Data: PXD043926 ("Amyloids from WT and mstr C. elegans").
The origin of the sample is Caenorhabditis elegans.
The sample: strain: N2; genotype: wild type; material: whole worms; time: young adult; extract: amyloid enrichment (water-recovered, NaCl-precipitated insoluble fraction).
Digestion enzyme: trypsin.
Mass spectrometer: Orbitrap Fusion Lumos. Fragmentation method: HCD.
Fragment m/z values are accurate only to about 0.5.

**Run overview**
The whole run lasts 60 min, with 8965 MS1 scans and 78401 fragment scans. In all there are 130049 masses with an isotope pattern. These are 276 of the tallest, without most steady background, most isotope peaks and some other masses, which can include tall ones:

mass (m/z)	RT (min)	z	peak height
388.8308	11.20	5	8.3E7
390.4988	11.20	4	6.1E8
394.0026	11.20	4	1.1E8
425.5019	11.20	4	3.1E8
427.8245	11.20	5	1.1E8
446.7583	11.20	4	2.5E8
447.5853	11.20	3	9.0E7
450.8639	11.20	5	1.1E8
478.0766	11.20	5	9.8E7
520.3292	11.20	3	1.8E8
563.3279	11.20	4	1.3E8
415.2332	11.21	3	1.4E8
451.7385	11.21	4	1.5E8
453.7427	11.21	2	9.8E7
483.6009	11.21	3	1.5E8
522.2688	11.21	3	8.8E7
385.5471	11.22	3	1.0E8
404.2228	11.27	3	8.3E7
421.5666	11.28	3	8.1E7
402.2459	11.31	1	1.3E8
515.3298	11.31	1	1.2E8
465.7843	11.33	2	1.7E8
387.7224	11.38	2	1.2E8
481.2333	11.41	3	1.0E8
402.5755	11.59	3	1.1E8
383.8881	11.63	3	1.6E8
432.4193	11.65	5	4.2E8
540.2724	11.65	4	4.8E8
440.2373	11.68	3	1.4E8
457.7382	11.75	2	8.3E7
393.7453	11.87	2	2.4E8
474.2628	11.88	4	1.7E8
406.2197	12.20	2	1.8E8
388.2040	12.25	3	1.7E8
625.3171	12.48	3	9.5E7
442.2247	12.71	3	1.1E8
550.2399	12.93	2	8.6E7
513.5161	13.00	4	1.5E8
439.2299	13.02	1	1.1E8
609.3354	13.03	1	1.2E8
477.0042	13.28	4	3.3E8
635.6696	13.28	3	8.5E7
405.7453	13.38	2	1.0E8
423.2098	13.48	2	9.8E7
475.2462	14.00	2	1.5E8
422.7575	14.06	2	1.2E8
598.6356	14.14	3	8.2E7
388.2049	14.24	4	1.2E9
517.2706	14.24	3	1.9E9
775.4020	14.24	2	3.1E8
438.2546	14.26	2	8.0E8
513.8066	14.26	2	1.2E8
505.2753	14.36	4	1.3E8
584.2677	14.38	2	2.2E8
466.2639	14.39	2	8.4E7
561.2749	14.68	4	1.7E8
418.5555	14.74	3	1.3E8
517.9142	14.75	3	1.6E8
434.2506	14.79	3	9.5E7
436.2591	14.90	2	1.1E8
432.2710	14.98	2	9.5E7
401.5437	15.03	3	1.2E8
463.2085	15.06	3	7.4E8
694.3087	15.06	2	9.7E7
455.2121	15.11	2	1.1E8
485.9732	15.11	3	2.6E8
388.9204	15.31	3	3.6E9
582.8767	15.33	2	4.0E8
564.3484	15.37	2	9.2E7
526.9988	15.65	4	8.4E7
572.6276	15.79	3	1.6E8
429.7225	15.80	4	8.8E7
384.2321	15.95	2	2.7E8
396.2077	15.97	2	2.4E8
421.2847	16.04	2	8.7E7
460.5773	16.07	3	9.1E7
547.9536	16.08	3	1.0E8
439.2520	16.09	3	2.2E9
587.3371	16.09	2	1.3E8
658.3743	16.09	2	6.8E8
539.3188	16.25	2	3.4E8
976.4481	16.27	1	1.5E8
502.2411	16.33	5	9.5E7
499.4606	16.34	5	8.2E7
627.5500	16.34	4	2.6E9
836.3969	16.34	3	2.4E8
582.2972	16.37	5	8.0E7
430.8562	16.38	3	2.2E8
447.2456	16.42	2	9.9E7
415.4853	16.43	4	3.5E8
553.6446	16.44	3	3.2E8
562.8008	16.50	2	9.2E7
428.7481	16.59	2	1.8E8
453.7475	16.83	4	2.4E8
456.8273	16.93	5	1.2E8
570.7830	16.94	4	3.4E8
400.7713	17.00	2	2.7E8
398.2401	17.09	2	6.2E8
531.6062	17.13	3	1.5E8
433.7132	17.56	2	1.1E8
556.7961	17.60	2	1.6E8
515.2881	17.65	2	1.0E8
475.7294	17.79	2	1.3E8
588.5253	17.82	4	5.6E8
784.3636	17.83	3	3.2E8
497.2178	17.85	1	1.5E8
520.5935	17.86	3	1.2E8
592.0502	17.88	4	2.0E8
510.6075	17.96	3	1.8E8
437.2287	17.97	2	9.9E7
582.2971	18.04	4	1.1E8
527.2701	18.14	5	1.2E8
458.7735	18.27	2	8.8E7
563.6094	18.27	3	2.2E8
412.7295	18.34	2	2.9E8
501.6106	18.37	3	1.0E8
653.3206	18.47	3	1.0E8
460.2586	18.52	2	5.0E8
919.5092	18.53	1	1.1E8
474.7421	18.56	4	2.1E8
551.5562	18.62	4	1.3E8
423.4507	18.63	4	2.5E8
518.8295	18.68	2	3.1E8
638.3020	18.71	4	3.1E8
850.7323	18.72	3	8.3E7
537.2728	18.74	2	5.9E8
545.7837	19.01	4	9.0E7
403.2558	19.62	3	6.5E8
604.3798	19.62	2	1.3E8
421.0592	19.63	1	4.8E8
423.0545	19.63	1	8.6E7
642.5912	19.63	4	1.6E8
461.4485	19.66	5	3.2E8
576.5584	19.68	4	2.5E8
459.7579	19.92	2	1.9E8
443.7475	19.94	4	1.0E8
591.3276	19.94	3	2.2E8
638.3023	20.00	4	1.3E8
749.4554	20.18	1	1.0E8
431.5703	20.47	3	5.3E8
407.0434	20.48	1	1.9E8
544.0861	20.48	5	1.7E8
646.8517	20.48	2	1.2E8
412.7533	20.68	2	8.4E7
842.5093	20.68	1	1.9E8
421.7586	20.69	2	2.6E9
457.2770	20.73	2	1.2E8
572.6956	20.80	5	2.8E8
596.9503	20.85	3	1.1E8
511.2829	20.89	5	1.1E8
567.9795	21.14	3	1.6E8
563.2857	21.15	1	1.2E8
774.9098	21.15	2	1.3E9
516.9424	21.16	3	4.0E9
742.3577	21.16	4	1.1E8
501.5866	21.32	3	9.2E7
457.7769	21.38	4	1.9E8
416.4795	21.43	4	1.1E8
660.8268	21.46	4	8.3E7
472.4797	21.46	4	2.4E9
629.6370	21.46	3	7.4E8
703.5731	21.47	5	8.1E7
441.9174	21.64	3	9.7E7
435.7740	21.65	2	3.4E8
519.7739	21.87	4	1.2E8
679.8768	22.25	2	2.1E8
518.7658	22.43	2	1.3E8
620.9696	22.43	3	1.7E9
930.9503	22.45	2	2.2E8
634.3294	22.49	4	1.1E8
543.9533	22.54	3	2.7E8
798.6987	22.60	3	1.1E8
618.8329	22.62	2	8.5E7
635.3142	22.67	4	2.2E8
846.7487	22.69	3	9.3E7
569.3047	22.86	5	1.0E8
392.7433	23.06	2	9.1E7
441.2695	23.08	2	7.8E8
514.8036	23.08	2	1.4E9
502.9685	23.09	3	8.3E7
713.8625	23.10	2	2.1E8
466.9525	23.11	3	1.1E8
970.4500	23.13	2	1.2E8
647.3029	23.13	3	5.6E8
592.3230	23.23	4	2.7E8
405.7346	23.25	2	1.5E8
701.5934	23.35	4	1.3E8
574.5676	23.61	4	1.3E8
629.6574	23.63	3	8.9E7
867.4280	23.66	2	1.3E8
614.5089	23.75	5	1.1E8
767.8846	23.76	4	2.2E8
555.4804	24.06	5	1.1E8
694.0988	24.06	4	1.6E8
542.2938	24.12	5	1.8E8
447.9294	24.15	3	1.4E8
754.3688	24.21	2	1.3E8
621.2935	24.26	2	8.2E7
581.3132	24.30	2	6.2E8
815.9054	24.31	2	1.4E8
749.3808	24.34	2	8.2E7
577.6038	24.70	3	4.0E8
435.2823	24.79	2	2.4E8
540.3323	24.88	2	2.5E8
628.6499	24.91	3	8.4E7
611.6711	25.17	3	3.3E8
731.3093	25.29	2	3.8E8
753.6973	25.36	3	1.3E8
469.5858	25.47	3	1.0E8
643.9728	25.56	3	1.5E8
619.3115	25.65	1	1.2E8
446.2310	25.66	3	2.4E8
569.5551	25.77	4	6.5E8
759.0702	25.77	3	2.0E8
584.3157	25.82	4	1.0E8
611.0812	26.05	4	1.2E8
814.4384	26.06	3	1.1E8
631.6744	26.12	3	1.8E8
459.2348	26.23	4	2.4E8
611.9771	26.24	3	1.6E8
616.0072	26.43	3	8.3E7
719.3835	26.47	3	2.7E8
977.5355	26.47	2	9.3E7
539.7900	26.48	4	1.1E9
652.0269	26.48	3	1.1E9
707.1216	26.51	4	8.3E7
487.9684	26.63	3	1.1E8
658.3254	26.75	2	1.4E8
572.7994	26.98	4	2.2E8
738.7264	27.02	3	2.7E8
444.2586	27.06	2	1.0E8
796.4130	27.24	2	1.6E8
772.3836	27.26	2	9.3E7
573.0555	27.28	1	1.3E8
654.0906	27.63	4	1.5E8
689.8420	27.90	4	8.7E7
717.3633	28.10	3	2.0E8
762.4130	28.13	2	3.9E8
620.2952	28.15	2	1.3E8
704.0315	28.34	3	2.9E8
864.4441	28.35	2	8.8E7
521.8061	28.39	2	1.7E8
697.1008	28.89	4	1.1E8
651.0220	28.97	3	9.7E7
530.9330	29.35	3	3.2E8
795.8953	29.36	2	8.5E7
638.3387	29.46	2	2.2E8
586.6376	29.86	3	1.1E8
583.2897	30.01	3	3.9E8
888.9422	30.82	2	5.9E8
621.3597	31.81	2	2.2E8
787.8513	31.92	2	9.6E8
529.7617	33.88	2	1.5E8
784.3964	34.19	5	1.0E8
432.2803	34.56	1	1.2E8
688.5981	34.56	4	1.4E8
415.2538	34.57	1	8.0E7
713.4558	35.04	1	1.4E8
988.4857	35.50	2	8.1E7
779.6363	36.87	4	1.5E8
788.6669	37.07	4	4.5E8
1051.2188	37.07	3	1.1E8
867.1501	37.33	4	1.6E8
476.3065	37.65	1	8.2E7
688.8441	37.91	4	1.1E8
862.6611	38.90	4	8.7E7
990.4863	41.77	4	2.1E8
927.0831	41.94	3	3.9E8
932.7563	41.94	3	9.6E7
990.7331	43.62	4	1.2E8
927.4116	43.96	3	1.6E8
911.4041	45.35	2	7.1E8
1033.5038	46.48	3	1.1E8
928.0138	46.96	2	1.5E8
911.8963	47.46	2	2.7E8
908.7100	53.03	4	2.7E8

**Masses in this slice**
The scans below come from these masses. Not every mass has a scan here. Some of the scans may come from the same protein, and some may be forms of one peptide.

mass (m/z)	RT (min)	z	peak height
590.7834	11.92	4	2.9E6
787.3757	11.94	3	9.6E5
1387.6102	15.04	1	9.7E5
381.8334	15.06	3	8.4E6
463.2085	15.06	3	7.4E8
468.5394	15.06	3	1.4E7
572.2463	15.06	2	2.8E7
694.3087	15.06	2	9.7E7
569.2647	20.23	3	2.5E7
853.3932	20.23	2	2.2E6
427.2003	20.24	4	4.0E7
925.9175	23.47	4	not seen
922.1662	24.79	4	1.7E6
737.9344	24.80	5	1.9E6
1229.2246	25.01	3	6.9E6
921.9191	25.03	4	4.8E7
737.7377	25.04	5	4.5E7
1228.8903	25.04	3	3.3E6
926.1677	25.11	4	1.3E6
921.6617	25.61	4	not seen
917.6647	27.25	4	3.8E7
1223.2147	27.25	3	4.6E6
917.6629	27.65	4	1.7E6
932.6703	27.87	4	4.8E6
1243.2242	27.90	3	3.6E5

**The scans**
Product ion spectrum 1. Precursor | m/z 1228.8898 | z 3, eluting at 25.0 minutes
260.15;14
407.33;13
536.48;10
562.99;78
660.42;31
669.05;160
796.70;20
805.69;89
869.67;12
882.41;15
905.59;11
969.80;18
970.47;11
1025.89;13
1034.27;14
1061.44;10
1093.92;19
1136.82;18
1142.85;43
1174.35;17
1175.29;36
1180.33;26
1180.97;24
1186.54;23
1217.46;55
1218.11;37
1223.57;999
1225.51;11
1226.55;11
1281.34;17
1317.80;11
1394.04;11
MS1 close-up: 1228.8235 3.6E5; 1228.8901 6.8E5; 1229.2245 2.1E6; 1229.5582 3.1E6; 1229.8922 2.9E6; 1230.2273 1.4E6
Proposed peptides:
1. QRPREEQAEPDGTDEAEKASNMYGIGC(cam)EEFLK	highly likely
Protein: Myosin-4 (unc-54, P02566)
Interpreted peaks: 669.05 is b11++; 805.69 is b14++; 562.99 is b9++; 1142.85 is b30+++; 1175.29 is y21++; 1186.54 is y31+++

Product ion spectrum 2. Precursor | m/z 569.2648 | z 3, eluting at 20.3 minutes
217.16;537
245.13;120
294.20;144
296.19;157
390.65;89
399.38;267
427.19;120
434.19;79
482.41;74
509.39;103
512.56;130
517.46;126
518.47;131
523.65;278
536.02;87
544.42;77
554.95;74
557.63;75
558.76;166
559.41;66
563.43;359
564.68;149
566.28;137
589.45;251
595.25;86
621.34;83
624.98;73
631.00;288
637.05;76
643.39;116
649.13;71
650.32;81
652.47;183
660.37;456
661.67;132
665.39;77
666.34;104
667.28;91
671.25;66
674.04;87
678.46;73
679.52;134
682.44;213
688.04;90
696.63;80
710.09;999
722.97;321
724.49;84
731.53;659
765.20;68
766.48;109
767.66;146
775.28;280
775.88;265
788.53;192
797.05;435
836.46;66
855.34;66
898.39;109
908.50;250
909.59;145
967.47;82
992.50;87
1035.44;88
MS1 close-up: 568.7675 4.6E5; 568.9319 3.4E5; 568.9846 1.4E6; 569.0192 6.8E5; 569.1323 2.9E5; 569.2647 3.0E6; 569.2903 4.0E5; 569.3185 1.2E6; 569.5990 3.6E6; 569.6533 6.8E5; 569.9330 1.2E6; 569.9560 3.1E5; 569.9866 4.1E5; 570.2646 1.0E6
Proposed peptides:
1. LMSAHMHMGNMK(carb)FK	about even
Protein: Myosin-4 (unc-54, P02566) (or a close relative), if the peptide is right
Interpreted peaks: 710.09 is y5; 731.53 is y12++; 217.16 is a2; 797.05 is y13++; 563.43 is parent-H2O+++; 652.47 is y10++; 294.20 is y2; 518.47 is y8++; 245.13 is b2; 898.39 is y7; 688.04 is y11++; 1035.44 is y8; 621.34 is b11++; 671.25 is b6

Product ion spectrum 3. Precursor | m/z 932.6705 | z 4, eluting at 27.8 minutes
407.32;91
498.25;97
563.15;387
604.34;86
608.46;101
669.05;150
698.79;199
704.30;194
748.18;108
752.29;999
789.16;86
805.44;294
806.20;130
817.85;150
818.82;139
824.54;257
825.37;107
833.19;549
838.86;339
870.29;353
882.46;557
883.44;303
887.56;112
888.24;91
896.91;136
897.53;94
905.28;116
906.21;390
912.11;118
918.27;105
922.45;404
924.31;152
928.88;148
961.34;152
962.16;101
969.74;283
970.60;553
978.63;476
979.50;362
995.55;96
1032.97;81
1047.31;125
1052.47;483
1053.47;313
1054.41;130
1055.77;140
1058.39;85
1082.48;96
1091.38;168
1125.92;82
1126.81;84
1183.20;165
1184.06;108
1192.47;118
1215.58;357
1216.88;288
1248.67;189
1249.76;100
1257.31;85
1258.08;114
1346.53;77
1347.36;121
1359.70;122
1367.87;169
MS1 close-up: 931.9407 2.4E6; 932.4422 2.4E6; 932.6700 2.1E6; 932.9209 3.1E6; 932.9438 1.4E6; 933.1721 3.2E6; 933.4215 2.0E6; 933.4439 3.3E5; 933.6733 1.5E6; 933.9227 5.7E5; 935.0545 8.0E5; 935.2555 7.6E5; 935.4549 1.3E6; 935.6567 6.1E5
Against scan 1, this peptide measures about 43.01 Da heavier. The peaks in common include scan 1's b9++, b11++ and b14++.
Proposed peptides:
1. QRPREEQAEPDGTDEAEK(carb)ASNMYGIGC(cam)EEFLK	highly likely
Protein: Myosin-4 (unc-54, P02566)
Interpreted peaks: 882.46 is y7; 1052.47 is y9; 563.15 is b9++; 1215.58 is y10; 870.29 is b15++; 1053.47 is y9 isotope; 883.44 is y7 isotope; 805.44 is b14++; 704.30 is b18+++; 1091.38 is b19++; 924.31 is b7; 669.05 is b11++; 1055.77 is b18++; 912.11 is y24+++ or b24+++; 905.28 is b16++; 748.18 is b13++; 608.46 is y10++; 498.25 is b8++ or y8++; 407.32 is y3; 1257.31 is b22++; 1346.53 is y11

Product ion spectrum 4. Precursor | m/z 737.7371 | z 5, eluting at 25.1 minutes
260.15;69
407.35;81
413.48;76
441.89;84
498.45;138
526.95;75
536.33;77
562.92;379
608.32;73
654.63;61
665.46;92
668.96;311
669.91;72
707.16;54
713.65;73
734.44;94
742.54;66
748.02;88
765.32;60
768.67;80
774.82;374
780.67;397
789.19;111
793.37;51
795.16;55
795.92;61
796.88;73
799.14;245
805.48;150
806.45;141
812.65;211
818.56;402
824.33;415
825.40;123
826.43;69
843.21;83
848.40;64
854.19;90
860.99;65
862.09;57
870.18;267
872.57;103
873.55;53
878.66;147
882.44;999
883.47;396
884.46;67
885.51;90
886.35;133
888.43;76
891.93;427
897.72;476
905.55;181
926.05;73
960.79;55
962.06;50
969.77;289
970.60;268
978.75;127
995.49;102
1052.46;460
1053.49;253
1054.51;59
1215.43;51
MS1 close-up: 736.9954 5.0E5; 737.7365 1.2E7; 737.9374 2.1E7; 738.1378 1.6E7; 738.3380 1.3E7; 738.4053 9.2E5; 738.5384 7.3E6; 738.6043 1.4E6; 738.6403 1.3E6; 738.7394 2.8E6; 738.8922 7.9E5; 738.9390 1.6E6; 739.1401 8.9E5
Same neutral mass as scan 1, at another charge and at about the same time. The peaks in common include that scan's b9++, b11++ and b14++.
Proposed peptides:
1. QRPREEQAEPDGTDEAEKASNMYGIGC(cam)EEFLK	almost certain
Protein: Myosin-4 (unc-54, P02566)
Interpreted peaks: 882.44 is y7; 897.72 is y24+++ or b24+++; 1052.46 is y9; 824.33 is b22+++; 780.67 is b21+++; 883.47 is y7 isotope; 562.92 is b9++; 668.96 is b11++; 969.77 is b17++; 870.18 is b15++; 1053.49 is y9 isotope; 905.55 is b16++; 805.48 is b14++; 878.66 is b23+++; 498.45 is b8++ or y8++; 995.49 is y8 or b8; 734.44 is parent-H2O^5; 665.46 is y5; 748.02 is b13++; 441.89 is y7++; 407.35 is y3; 536.33 is y4; 413.48 is y6++; 526.95 is y9++; 608.32 is y10++; 260.15 is y2; 1215.43 is y10

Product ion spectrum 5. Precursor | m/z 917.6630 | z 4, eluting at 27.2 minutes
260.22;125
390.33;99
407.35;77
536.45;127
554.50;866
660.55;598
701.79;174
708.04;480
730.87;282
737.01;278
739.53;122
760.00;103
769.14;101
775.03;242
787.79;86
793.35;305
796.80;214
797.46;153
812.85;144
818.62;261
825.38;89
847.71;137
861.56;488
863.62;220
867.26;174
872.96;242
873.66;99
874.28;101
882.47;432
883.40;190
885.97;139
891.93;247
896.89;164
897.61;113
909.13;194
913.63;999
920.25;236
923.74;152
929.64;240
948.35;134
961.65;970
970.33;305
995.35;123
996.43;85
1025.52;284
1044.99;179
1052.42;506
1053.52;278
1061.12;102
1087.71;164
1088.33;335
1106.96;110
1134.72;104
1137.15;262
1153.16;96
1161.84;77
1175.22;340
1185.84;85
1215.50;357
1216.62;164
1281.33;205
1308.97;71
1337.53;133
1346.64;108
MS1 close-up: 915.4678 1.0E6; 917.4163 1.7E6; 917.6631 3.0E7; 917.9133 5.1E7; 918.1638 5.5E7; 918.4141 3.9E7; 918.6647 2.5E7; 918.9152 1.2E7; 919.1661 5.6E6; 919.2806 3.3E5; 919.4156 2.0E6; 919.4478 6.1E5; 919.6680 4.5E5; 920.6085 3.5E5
Compared with scan 1, the neutral mass is about 17.02 Da lighter. Shared peaks include scan 1's y21++. Moved by the same mass, divided by the ion's charge: that scan's b9++ to 554.50, b11++ to 660.55, b14++ to 796.80.
Proposed peptides:
1. (pyro)-QRPREEQAEPDGTDEAEKASNMYGIGC(cam)EEFLK	almost certain
Protein: Myosin-4 (unc-54, P02566)
Interpreted peaks: 961.65 is b17++; 554.50 is b9++; 660.55 is b11++; 1052.42 is y9; 861.56 is b15++; 708.04 is b19+++; 882.47 is y7; 1215.50 is y10; 1175.22 is y21++; 1025.52 is b18++; 1053.52 is y9 isotope; 818.62 is b22+++; 872.96 is b23+++; 929.64 is b25+++ or y16-H2O++; 796.80 is b14++; 1281.33 is y23++; 883.40 is y7 isotope; 1044.99 is b28+++; 1216.62 is y10 isotope; 896.89 is b16++; 536.45 is y4; 260.22 is y2; 995.35 is y8; 739.53 is b13++; 1346.64 is y11; 1061.12 is b19++; 390.33 is b6++ or y3-NH3; 825.38 is y6; 996.43 is y8 isotope; 1161.84 is b21++; 407.35 is y3; 1308.97 is b23++

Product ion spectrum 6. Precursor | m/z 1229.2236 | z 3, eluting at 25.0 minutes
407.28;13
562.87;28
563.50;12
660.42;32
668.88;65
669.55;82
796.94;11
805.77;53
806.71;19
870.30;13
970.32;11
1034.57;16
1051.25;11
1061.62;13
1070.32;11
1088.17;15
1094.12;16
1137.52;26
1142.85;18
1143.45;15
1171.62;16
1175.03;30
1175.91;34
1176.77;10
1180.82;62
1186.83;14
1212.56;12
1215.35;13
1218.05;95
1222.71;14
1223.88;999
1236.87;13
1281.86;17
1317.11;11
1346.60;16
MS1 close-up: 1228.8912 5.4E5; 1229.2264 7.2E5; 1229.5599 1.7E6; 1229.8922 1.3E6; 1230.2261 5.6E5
Proposed peptides:
1. QRPREEQAEPDGTDEAEKASNMYGIGC(cam)EEFLK with an M+1 precursor	highly likely
Protein: Myosin-4 (unc-54, P02566)
Interpreted peaks: 668.88 is b11++; 805.77 is b14++; 1175.03 is y21++; 562.87 is b9++; 1137.52 is y20-H2O++

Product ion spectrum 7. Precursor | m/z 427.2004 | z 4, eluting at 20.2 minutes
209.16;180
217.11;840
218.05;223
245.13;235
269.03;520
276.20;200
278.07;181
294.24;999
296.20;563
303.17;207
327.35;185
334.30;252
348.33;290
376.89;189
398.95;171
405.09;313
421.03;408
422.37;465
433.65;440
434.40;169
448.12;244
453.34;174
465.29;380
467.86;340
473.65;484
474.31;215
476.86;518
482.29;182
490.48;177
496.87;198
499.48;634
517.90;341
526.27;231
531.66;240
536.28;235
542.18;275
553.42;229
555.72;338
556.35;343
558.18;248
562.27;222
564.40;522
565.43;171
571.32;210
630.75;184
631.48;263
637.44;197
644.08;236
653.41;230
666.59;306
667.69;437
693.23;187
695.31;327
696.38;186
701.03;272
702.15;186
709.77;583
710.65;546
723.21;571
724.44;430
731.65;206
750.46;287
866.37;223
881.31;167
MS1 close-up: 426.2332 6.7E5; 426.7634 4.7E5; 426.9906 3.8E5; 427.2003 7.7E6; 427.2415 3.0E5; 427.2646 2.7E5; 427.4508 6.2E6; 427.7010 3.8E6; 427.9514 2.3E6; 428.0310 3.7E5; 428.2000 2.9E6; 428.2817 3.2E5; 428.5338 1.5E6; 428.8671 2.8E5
Proposed peptides: none found

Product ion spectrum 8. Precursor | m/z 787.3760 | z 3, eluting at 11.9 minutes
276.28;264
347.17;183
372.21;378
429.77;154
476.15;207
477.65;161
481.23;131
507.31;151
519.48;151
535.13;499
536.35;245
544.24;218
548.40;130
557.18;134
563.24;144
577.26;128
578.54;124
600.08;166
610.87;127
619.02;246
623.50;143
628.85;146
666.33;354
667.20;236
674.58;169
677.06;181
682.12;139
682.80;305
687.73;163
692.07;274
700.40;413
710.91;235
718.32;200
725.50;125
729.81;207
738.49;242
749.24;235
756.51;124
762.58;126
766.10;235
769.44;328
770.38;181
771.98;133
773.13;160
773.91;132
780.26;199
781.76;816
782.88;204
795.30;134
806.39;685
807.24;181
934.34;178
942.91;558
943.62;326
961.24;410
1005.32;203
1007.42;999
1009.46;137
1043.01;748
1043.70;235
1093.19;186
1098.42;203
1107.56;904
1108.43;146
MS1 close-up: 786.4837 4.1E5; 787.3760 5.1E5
Proposed peptides:
1. FKQRPREEQAEPDGTDEAEK	almost certain
Protein: Myosin-4 (unc-54, P02566)
Interpreted peaks: 1007.42 is b17++; 781.76 is parent-H2O+++; 1043.01 is y18++ or b18++; 806.39 is b13++; 942.91 is b16++; 700.40 is b11++; 961.24 is y9; 276.28 is y2 or b2; 749.24 is y7; 476.15 is y4; 347.17 is y3; 481.23 is y9++

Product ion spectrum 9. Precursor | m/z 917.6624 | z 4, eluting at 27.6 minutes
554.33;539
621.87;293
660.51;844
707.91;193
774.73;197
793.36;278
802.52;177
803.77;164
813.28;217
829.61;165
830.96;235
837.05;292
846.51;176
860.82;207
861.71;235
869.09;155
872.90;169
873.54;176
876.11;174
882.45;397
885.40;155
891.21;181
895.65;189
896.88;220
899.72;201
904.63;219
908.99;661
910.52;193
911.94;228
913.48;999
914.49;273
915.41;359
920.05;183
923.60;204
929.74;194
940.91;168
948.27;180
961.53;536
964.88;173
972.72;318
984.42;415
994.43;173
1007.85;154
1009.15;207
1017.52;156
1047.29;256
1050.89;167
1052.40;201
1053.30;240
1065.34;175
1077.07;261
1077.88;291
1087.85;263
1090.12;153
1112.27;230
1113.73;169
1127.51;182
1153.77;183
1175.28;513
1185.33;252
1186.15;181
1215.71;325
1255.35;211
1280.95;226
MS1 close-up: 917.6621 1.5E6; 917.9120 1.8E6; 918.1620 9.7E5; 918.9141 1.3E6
Same precursor as scan 5 and at about the same time. The peaks in common include scan 5's b9++, b11++, b16++, b17++, y7, y9, y10 and y21++.
Proposed peptides:
1. (pyro)-QRPREEQAEPDGTDEAEKASNMYGIGC(cam)EEFLK	highly likely
Protein: Myosin-4 (unc-54, P02566)
Interpreted peaks: 913.48 is parent-H2O++++; 660.51 is b11++; 554.33 is b9++; 961.53 is b17++; 1175.28 is y21++; 882.45 is y7; 1215.71 is y10; 896.88 is b16++; 1052.40 is y9

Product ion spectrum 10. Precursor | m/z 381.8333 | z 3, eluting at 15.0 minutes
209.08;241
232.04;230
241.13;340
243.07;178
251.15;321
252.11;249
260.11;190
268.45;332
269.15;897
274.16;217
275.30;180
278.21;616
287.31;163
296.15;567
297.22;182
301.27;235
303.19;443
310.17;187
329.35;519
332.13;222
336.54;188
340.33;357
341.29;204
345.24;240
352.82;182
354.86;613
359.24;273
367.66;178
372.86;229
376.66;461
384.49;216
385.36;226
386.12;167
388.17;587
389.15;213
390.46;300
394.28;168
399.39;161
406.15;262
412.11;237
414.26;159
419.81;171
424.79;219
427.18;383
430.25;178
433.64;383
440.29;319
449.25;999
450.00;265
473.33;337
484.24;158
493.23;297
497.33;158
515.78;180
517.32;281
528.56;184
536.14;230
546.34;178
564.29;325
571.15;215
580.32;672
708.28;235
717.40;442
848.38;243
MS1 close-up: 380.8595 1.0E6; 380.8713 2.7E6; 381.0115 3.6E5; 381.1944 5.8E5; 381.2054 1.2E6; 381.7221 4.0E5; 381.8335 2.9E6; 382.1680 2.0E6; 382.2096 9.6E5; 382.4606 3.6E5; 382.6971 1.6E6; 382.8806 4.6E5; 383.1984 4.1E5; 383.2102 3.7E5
Proposed peptides:
1. SAHMHMGNMK	almost certain
Protein: Myosin-4 (unc-54, P02566) (or a close relative)
Interpreted peaks: 449.25 is y4; 580.32 is y5; 278.21 is y2; 296.15 is b3; 329.35 is y8+++; 376.66 is b7++; 717.40 is y6; 427.18 is b4; 433.64 is b8++; 564.29 is b5; 493.23 is y8++; 359.24 is y6++; 848.38 is y7; 424.79 is y7++ or b8-H2O++

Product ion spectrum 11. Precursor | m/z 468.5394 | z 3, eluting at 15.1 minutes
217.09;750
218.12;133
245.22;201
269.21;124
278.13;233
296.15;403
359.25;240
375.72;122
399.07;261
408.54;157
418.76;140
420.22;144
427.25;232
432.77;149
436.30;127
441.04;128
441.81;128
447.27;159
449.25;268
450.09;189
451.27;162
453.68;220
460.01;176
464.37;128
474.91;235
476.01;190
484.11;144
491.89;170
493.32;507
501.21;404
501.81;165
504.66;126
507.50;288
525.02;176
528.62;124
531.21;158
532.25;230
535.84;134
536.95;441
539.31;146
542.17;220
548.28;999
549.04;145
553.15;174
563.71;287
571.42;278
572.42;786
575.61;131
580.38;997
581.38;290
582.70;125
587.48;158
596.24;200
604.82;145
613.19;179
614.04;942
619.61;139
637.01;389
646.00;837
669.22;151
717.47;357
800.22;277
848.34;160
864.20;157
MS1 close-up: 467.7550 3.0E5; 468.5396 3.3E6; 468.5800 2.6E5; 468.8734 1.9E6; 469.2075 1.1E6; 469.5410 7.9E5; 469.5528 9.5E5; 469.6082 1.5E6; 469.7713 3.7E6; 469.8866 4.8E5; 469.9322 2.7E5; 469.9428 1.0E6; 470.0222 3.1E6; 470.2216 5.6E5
Relative to scan 10, the neutral mass is about 260.12 Da heavier. The two peak together, so the shorter may have broken off the longer in the ion source. Recurring here: scan 10's y2, y4, y5, y6, y6++, y7 and y8++.
Proposed peptides:
1. LM(ox)SAHMHMGNMK	about even
2. LMSAHM(ox)HMGNMK	less likely
3. LMSAHMHM(ox)GNMK	less likely
Protein: Myosin-4 (unc-54, P02566) (or a close relative)
Interpreted peaks (first sequence): 580.38 is y5; 646.00 is y11++; 572.42 is y10++; 493.32 is y8++; 717.47 is y6; 581.38 is y5 isotope; 449.25 is y4; 359.25 is y6++; 278.13 is y2; 848.34 is y7

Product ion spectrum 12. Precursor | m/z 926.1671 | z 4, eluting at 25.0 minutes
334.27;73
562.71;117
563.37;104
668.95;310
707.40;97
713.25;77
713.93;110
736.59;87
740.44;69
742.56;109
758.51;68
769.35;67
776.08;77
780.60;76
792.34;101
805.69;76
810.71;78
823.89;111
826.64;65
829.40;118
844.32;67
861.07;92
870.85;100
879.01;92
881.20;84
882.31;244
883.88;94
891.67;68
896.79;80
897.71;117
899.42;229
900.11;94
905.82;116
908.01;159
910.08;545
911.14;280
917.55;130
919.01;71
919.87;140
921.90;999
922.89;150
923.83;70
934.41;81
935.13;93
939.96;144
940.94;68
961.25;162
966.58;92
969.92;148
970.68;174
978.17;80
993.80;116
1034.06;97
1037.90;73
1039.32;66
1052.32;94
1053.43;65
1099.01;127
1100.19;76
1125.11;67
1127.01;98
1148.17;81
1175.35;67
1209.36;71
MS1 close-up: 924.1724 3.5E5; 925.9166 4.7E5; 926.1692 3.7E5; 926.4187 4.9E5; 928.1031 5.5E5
Proposed peptides:
1. QRPREEQAEPDGTDEAEKASNM(ox)YGIGC(cam)EEFLK with an M+1 precursor	highly likely
2. QRPREEQAEPDGTDEAEKASN(deam)M(ox)YGIGC(cam)EEFLK	less likely
Protein: Myosin-4 (unc-54, P02566)
Interpreted peaks (first sequence): 668.95 is b11++; 882.31 is y7; 969.92 is b17++; 1099.01 is b29+++; 562.71 is b9++; 905.82 is b16++; 742.56 is b20+++; 1034.06 is b18++; 883.88 is b23+++; 1052.32 is y9; 736.59 is y19+++ or b20-H2O+++; 1148.17 is b30+++; 334.27 is b5++; 1053.43 is y9 isotope

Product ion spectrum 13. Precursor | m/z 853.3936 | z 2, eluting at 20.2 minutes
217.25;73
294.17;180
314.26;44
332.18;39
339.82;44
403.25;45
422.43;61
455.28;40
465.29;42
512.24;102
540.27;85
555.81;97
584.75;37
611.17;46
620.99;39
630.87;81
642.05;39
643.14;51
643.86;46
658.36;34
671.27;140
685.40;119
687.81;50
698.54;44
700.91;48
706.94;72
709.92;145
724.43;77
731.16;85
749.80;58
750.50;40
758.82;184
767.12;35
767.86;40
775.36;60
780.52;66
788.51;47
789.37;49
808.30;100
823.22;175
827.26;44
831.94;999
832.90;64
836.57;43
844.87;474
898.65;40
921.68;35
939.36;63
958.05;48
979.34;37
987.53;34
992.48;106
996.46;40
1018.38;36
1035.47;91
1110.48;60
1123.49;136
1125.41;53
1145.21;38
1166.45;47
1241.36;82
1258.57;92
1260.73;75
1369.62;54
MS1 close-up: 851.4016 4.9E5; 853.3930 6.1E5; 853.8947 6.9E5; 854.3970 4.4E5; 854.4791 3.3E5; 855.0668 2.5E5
Proposed peptides:
1. LMSAHMHMGNMK(carb)FK	highly likely
Protein: Myosin-4 (unc-54, P02566) (or a close relative)
Interpreted peaks: 294.17 is y2; 671.27 is b6; 512.24 is a5; 808.30 is b7; 555.81 is b10++; 1035.47 is y8; 540.27 is b5; 731.16 is y12++; 1241.36 is b11; 217.25 is a2; 939.36 is b8; 1110.48 is b10; 687.81 is y11++; 1166.45 is y9; 403.25 is b4; 314.26 is b3-H2O; 465.29 is y3; 996.46 is b9; 332.18 is b3; 1018.38 is y8-NH3

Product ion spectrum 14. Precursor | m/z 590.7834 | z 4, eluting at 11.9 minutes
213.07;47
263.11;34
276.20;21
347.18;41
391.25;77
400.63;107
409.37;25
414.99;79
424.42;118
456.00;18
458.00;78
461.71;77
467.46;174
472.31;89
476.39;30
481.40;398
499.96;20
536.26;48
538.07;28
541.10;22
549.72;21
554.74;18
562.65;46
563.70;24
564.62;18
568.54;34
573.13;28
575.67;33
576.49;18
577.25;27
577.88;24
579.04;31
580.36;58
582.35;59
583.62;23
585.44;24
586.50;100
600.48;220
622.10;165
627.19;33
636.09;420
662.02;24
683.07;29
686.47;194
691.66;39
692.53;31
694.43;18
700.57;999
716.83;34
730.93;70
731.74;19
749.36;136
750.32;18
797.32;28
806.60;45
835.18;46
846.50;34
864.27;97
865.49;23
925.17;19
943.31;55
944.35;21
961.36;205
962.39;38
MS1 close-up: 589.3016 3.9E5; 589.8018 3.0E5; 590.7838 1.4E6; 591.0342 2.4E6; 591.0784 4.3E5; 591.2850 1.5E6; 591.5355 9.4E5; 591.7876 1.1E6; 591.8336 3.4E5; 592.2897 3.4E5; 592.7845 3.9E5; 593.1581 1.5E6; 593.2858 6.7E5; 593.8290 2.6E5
The same neutral mass as scan 8, at another charge and at about the same time. Shared peaks include that scan's b11++, b13++, y3, y7, y9 and y9++.
Proposed peptides:
1. FKQRPREEQAEPDGTDEAEK	almost certain
Protein: Myosin-4 (unc-54, P02566)
Interpreted peaks: 700.57 is b11++; 636.09 is b10++; 481.40 is y9++; 600.48 is b9++; 961.36 is y9; 467.46 is b11+++; 749.36 is y7; 424.42 is b10+++; 586.50 is parent-H2O++++; 864.27 is y8; 806.60 is b13++; 347.18 is y3; 962.39 is y9 isotope; 750.32 is y7 isotope

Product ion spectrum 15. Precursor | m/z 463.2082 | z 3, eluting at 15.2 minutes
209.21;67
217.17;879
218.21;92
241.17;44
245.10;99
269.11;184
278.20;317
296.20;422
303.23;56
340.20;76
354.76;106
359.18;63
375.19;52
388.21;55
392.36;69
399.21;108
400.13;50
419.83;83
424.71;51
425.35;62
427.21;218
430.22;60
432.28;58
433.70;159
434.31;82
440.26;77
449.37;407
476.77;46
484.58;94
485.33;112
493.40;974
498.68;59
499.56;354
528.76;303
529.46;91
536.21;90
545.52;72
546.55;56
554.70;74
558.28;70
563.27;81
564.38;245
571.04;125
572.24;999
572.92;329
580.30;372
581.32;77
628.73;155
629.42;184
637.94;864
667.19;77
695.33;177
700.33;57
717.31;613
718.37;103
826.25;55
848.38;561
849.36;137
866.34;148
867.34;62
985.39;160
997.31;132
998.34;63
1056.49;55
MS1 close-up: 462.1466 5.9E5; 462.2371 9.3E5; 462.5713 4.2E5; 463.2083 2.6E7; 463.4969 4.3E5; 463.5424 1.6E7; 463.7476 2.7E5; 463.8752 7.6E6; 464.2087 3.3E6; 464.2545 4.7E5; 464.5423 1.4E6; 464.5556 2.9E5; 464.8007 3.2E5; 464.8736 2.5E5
Relative to scan 10, this peptide measures about 244.12 Da heavier. The two peak together, so the shorter may have broken off the longer in the ion source. Recurring here: scan 10's y2, y4, y5, y6, y6++, y7 and y8++. Shifted by that mass, divided by the ion's charge: scan 10's b7++ to 498.68 (b9++ here).
Proposed peptides:
1. LMSAHMHMGNMK	almost certain
Protein: Myosin-4 (unc-54, P02566) (or a close relative)
Interpreted peaks: 572.24 is y10++; 493.40 is y8++; 217.17 is a2; 637.94 is y11++; 717.31 is y6; 848.38 is y7; 449.37 is y4; 580.30 is y5; 278.20 is y2; 528.76 is y9++; 985.39 is y8; 849.36 is y7 isotope; 718.37 is y6 isotope; 245.10 is b2; 563.27 is y5-NH3 or y10-H2O++; 581.32 is y5 isotope; 392.36 is y3; 359.18 is y6++; 498.68 is b9++; 432.28 is y4-NH3; 700.33 is y6-NH3; 1056.49 is y9; 424.71 is y7++

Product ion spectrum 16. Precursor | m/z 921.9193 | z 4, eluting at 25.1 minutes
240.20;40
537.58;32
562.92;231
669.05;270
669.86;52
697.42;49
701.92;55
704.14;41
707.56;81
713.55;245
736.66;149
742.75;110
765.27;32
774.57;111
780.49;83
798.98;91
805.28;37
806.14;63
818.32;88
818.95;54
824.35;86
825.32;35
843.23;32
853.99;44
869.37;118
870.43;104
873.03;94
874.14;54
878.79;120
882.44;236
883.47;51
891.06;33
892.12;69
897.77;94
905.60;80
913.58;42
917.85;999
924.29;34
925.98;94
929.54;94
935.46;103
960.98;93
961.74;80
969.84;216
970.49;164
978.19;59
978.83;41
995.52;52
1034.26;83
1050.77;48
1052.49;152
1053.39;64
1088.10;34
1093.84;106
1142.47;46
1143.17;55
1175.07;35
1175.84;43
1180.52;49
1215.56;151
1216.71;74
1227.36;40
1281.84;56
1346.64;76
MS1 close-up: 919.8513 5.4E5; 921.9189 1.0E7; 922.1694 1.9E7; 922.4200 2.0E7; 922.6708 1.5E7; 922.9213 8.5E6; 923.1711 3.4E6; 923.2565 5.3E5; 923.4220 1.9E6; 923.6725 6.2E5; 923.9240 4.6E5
The same neutral mass as scan 1, in a different charge state and at about the same time. The peaks in common include scan 1's b9++, b11++ and y21++.
Proposed peptides:
1. QRPREEQAEPDGTDEAEKASNMYGIGC(cam)EEFLK	almost certain
Protein: Myosin-4 (unc-54, P02566)
Interpreted peaks: 917.85 is parent-H2O++++; 669.05 is b11++; 713.55 is b19+++; 882.44 is y7; 562.92 is b9++; 969.84 is b17++; 1052.49 is y9; 1215.56 is y10; 774.57 is y13++ or b21-H2O+++; 1093.84 is b29+++; 935.46 is b25+++; 897.77 is y24+++ or b24+++; 960.98 is b17-H2O++; 824.35 is b22+++; 780.49 is b21+++; 1034.26 is b18++; 905.60 is b16++; 1346.64 is y11; 1216.71 is y10 isotope; 1053.39 is y9 isotope; 883.47 is y7 isotope; 697.42 is b12++; 1175.07 is y21++; 924.29 is b7

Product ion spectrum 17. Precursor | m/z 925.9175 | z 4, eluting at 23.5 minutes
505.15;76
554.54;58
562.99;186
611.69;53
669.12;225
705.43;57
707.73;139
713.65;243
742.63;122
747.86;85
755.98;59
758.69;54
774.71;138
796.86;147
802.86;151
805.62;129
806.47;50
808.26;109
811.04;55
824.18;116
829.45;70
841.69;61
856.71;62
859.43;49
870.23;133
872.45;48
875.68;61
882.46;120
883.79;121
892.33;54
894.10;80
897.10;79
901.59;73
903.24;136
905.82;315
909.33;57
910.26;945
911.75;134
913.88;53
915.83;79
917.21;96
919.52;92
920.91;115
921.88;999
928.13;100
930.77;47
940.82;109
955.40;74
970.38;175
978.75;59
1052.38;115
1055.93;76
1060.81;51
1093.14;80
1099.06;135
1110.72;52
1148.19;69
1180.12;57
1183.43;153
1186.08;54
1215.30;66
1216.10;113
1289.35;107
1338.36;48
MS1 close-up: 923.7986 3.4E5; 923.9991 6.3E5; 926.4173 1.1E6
Relative to scan 4, the neutral mass is about 15.99 Da heavier. Shared peaks include scan 4's b9++, b11++, b13++, b14++, b15++, b16++, y7 and y9.
Proposed peptides:
1. QRPREEQAEPDGTDEAEKASNM(ox)YGIGC(cam)EEFLK	almost certain
Protein: Myosin-4 (unc-54, P02566)
Interpreted peaks: 921.88 is parent-H2O++++; 905.82 is b16++; 713.65 is b19+++; 669.12 is b11++; 562.99 is b9++; 970.38 is b17++; 1183.43 is y21++; 1099.06 is b29+++; 870.23 is b15++; 805.62 is b14++; 742.63 is b20+++; 882.46 is y7; 1052.38 is y9; 940.82 is b25+++; 1289.35 is y23++; 747.86 is b13++

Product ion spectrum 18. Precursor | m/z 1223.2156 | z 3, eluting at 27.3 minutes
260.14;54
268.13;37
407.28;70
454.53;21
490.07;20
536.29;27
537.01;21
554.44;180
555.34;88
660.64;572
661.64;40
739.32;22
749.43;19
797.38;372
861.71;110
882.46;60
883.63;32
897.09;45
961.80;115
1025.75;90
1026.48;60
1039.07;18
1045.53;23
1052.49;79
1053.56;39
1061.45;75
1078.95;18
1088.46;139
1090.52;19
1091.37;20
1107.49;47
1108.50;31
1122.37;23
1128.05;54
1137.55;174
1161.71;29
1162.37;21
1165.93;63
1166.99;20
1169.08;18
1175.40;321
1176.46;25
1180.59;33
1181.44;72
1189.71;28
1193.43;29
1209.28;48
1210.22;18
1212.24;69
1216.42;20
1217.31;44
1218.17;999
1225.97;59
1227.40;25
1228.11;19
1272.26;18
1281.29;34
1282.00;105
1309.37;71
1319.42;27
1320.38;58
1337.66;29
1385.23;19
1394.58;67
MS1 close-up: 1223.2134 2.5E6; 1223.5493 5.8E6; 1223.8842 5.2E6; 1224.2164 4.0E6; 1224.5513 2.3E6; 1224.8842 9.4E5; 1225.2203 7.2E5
The same neutral mass as scan 5, at another charge and at about the same time. Shared peaks include that scan's b21++, y2, y3, y4, y7, y9, y21++ and y23++.
Proposed peptides:
1. (pyro)-QRPREEQAEPDGTDEAEKASNMYGIGC(cam)EEFLK	almost certain
Protein: Myosin-4 (unc-54, P02566)
Interpreted peaks: 1218.17 is b22-H2O++; 660.64 is b11++; 1175.40 is y21++; 554.44 is b9++; 1137.55 is y20-H2O++; 961.80 is b17++; 861.71 is b15++; 1025.75 is b18++; 1052.49 is y9; 407.28 is y3; 882.46 is y7; 260.14 is y2; 1107.49 is b9; 897.09 is b16++; 1053.56 is y9 isotope; 268.13 is b2; 1281.29 is y23++; 883.63 is y7 isotope; 1108.50 is b9 isotope; 1161.71 is b21++; 536.29 is y4; 1319.42 is b11; 739.32 is b13++

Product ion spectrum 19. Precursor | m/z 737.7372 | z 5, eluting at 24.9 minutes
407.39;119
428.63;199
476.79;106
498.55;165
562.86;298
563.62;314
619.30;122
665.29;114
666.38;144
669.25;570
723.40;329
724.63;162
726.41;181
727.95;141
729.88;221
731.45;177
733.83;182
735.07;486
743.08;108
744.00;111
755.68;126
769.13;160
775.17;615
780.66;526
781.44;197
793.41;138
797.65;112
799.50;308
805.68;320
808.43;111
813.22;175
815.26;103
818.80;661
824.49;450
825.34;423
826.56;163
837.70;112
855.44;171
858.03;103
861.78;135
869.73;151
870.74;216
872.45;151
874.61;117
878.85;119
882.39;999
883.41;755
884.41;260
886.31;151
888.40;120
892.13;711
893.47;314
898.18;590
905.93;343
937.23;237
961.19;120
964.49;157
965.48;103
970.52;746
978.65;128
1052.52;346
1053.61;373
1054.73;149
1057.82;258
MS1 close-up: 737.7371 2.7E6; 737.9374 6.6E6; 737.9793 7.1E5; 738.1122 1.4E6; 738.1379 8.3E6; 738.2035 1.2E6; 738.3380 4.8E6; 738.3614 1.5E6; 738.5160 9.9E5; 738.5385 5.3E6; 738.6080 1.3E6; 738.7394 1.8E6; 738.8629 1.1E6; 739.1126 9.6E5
Same precursor as scan 4 and at about the same time. The peaks in common include that scan's b9++, b14++, b21+++, y3, y5, y7 and y9.
Proposed peptides:
1. QRPREEQAEPDGTDEAEKASNMYGIGC(cam)EEFLK	highly likely
Protein: Myosin-4 (unc-54, P02566)
Interpreted peaks: 882.39 is y7; 780.66 is b21+++; 1052.52 is y9; 805.68 is b14++; 562.86 is b9++; 407.39 is y3; 665.29 is y5

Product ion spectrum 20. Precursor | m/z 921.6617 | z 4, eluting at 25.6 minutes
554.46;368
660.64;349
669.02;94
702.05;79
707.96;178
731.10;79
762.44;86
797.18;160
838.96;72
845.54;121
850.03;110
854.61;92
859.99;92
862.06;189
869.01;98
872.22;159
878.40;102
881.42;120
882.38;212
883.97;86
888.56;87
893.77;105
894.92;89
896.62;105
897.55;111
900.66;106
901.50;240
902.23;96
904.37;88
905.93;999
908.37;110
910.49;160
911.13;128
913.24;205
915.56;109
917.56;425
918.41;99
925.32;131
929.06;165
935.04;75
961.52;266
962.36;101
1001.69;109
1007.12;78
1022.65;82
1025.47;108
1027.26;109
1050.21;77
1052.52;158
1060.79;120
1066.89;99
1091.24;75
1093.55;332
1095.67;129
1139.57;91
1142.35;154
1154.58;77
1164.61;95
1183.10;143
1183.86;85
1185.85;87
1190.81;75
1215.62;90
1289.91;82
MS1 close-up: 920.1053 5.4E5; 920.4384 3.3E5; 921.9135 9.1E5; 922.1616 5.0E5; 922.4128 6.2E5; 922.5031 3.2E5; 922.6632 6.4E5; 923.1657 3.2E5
Against scan 18, this peptide measures about 15.99 Da heavier. Recurring here: that scan's b9++, b11++, b18++, y7 and y9. Moved by the same mass, divided by the ion's charge: scan 18's y21++ to 1183.10.
Proposed peptides:
1. (pyro)-QRPREEQAEPDGTDEAEKASNM(ox)YGIGC(cam)EEFLK	almost certain
Protein: Myosin-4 (unc-54, P02566)
Interpreted peaks: 917.56 is parent-H2O++++; 554.46 is b9++; 660.64 is b11++; 1093.55 is b29+++; 961.52 is b17++ or b8-NH3; 882.38 is y7; 1052.52 is y9; 1183.10 is y21++; 1025.47 is b18++; 1215.62 is y10; 1007.12 is b27+++; 1154.58 is y20++; 1050.21 is b28+++; 935.04 is b25+++

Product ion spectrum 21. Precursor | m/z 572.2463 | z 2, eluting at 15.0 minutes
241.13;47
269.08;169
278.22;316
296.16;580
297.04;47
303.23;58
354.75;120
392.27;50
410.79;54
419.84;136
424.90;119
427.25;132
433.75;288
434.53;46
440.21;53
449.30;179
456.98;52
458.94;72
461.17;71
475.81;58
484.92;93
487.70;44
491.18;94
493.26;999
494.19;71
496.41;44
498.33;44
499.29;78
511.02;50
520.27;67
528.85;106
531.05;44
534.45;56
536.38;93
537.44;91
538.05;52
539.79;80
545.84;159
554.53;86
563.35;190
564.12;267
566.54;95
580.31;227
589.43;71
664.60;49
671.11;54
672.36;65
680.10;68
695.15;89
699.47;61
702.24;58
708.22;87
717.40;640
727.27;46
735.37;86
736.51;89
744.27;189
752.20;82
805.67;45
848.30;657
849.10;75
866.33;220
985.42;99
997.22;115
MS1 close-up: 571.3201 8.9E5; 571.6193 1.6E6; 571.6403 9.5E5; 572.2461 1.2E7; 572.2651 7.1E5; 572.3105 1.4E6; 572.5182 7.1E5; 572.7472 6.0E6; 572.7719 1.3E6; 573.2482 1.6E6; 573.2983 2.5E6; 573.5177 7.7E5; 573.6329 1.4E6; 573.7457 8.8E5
Same neutral mass as scan 10, in a different charge state and at about the same time. The peaks in common include that scan's b5, b8++, y2, y4, y5, y6, y7 and y8++.
Proposed peptides:
1. SAHMHMGNMK	almost certain
Protein: Myosin-4 (unc-54, P02566) (or a close relative)
Interpreted peaks: 493.26 is y8++; 848.30 is y7; 717.40 is y6; 296.16 is b3; 278.22 is y2; 433.75 is b8++; 564.12 is b5; 580.31 is y5; 866.33 is b8; 449.30 is y4; 427.25 is b4; 424.90 is y7++ or b8-H2O++; 997.22 is b9; 528.85 is y9++; 985.42 is y8; 695.15 is b6; 752.20 is b7; 849.10 is y7 isotope; 392.27 is y3

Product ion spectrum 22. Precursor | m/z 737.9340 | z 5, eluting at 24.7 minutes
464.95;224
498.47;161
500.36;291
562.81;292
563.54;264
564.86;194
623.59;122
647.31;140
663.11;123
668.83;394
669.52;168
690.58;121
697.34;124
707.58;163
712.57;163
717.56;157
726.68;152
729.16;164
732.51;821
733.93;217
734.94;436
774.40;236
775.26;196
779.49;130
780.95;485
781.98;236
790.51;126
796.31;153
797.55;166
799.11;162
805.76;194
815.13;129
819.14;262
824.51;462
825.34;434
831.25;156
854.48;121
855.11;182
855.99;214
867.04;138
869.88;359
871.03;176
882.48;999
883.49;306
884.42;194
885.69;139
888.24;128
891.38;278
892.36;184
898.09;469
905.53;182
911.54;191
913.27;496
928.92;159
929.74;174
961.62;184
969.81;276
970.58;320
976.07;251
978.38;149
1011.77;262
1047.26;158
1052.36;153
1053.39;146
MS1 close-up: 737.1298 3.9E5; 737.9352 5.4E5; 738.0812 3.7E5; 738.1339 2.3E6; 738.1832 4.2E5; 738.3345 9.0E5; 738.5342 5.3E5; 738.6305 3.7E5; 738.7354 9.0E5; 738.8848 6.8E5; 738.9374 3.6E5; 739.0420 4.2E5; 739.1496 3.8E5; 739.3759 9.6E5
Against scan 19, the neutral mass is about 0.98 Da heavier. The peaks in common include scan 19's b9++, b21+++, y7 and y9.
Proposed peptides:
1. QRPREEQAEPDGTDEAEKASN(deam)MYGIGC(cam)EEFLK	highly likely
Protein: Myosin-4 (unc-54, P02566)
Interpreted peaks: 882.48 is y7; 780.95 is b21+++; 898.09 is y24+++ or b24+++; 824.51 is b22+++; 668.83 is b11++; 869.88 is b15++; 883.49 is y7 isotope; 562.81 is b9++; 905.53 is b16++; 498.47 is b8++ or y8++; 796.31 is b6; 1052.36 is y9; 697.34 is b12++

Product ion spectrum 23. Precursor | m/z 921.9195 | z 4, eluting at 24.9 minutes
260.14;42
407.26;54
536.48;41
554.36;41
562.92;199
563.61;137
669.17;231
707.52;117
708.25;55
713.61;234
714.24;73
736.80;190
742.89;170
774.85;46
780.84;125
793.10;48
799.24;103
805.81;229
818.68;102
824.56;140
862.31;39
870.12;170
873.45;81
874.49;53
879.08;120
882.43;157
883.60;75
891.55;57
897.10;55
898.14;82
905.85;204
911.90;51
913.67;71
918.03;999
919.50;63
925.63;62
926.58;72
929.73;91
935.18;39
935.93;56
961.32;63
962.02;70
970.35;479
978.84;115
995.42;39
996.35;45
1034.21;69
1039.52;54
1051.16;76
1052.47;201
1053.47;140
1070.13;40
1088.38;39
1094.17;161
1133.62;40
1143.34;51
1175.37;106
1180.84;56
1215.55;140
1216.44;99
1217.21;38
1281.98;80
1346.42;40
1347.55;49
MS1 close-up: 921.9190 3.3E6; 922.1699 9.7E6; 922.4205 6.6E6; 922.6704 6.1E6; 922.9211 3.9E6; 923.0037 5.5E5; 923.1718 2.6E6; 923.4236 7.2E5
Same neutral mass as scan 4, at another charge and at about the same time. Recurring here: that scan's b15++, b16++, y2, y3, y4, y7, y9 and y10.
Proposed peptides:
1. QRPREEQAEPDGTDEAEKASNMYGIGC(cam)EEFLK	almost certain
Protein: Myosin-4 (unc-54, P02566)
Interpreted peaks: 970.35 is b17++; 713.61 is b19+++; 669.17 is b11++; 805.81 is b14++; 905.85 is b16++; 1052.47 is y9; 562.92 is b9++; 870.12 is b15++; 882.43 is y7; 1215.55 is y10; 1053.47 is y9 isotope; 1175.37 is y21++; 1216.44 is y10 isotope; 883.60 is y7 isotope; 1034.21 is b18++; 407.26 is y3; 260.14 is y2; 536.48 is y4; 1346.42 is y11

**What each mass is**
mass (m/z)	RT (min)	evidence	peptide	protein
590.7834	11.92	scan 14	FKQRPREEQAEPDGTDEAEK	unc-54
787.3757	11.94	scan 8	FKQRPREEQAEPDGTDEAEK	unc-54
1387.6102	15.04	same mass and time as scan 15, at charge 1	LMSAHMHMGNMK	unc-54 (or a close relative)
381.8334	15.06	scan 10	SAHMHMGNMK	unc-54 (or a close relative)
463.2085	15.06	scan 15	LMSAHMHMGNMK	unc-54 (or a close relative)
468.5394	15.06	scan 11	LM(ox)SAHMHMGNMK (site uncertain)	unc-54 (or a close relative)
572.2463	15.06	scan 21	SAHMHMGNMK	unc-54 (or a close relative)
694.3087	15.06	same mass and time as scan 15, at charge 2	LMSAHMHMGNMK	unc-54 (or a close relative)
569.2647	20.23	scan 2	LMSAHMHMGNMK(carb)FK (only a guess)	unc-54 (or a close relative), if the peptide is right
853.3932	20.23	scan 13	LMSAHMHMGNMK(carb)FK	unc-54 (or a close relative)
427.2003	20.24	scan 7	not assigned	-
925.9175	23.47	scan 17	QRPREEQAEPDGTDEAEKASNM(ox)YGIGC(cam)EEFLK	unc-54
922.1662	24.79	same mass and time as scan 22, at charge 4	QRPREEQAEPDGTDEAEKASN(deam)MYGIGC(cam)EEFLK	unc-54
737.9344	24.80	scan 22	QRPREEQAEPDGTDEAEKASN(deam)MYGIGC(cam)EEFLK	unc-54
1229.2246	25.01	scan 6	QRPREEQAEPDGTDEAEKASNMYGIGC(cam)EEFLK with an M+1 precursor	unc-54
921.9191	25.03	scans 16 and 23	QRPREEQAEPDGTDEAEKASNMYGIGC(cam)EEFLK	unc-54
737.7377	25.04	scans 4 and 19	QRPREEQAEPDGTDEAEKASNMYGIGC(cam)EEFLK	unc-54
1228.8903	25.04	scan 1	QRPREEQAEPDGTDEAEKASNMYGIGC(cam)EEFLK	unc-54
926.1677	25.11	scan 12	QRPREEQAEPDGTDEAEKASNM(ox)YGIGC(cam)EEFLK with an M+1 precursor	unc-54
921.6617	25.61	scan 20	(pyro)-QRPREEQAEPDGTDEAEKASNM(ox)YGIGC(cam)EEFLK	unc-54
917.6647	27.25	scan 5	(pyro)-QRPREEQAEPDGTDEAEKASNMYGIGC(cam)EEFLK	unc-54
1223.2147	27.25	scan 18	(pyro)-QRPREEQAEPDGTDEAEKASNMYGIGC(cam)EEFLK	unc-54
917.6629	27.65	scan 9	(pyro)-QRPREEQAEPDGTDEAEKASNMYGIGC(cam)EEFLK	unc-54
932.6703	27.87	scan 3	QRPREEQAEPDGTDEAEK(carb)ASNMYGIGC(cam)EEFLK	unc-54
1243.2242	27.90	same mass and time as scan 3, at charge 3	QRPREEQAEPDGTDEAEK(carb)ASNMYGIGC(cam)EEFLK	unc-54

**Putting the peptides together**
- Scans 1, 3, 4, 5, 6, 8, 9, 10, 11, 12, 13, 14, 15, 16, 17, 18, 19, 20, 21, 22 and 23: 5 peptides of Myosin-4 (unc-54, P02566). These scans cover residues 350-395 of its 1963 residues. 3 of the peptides could also come from a close relative. Scan 2 may belong here too.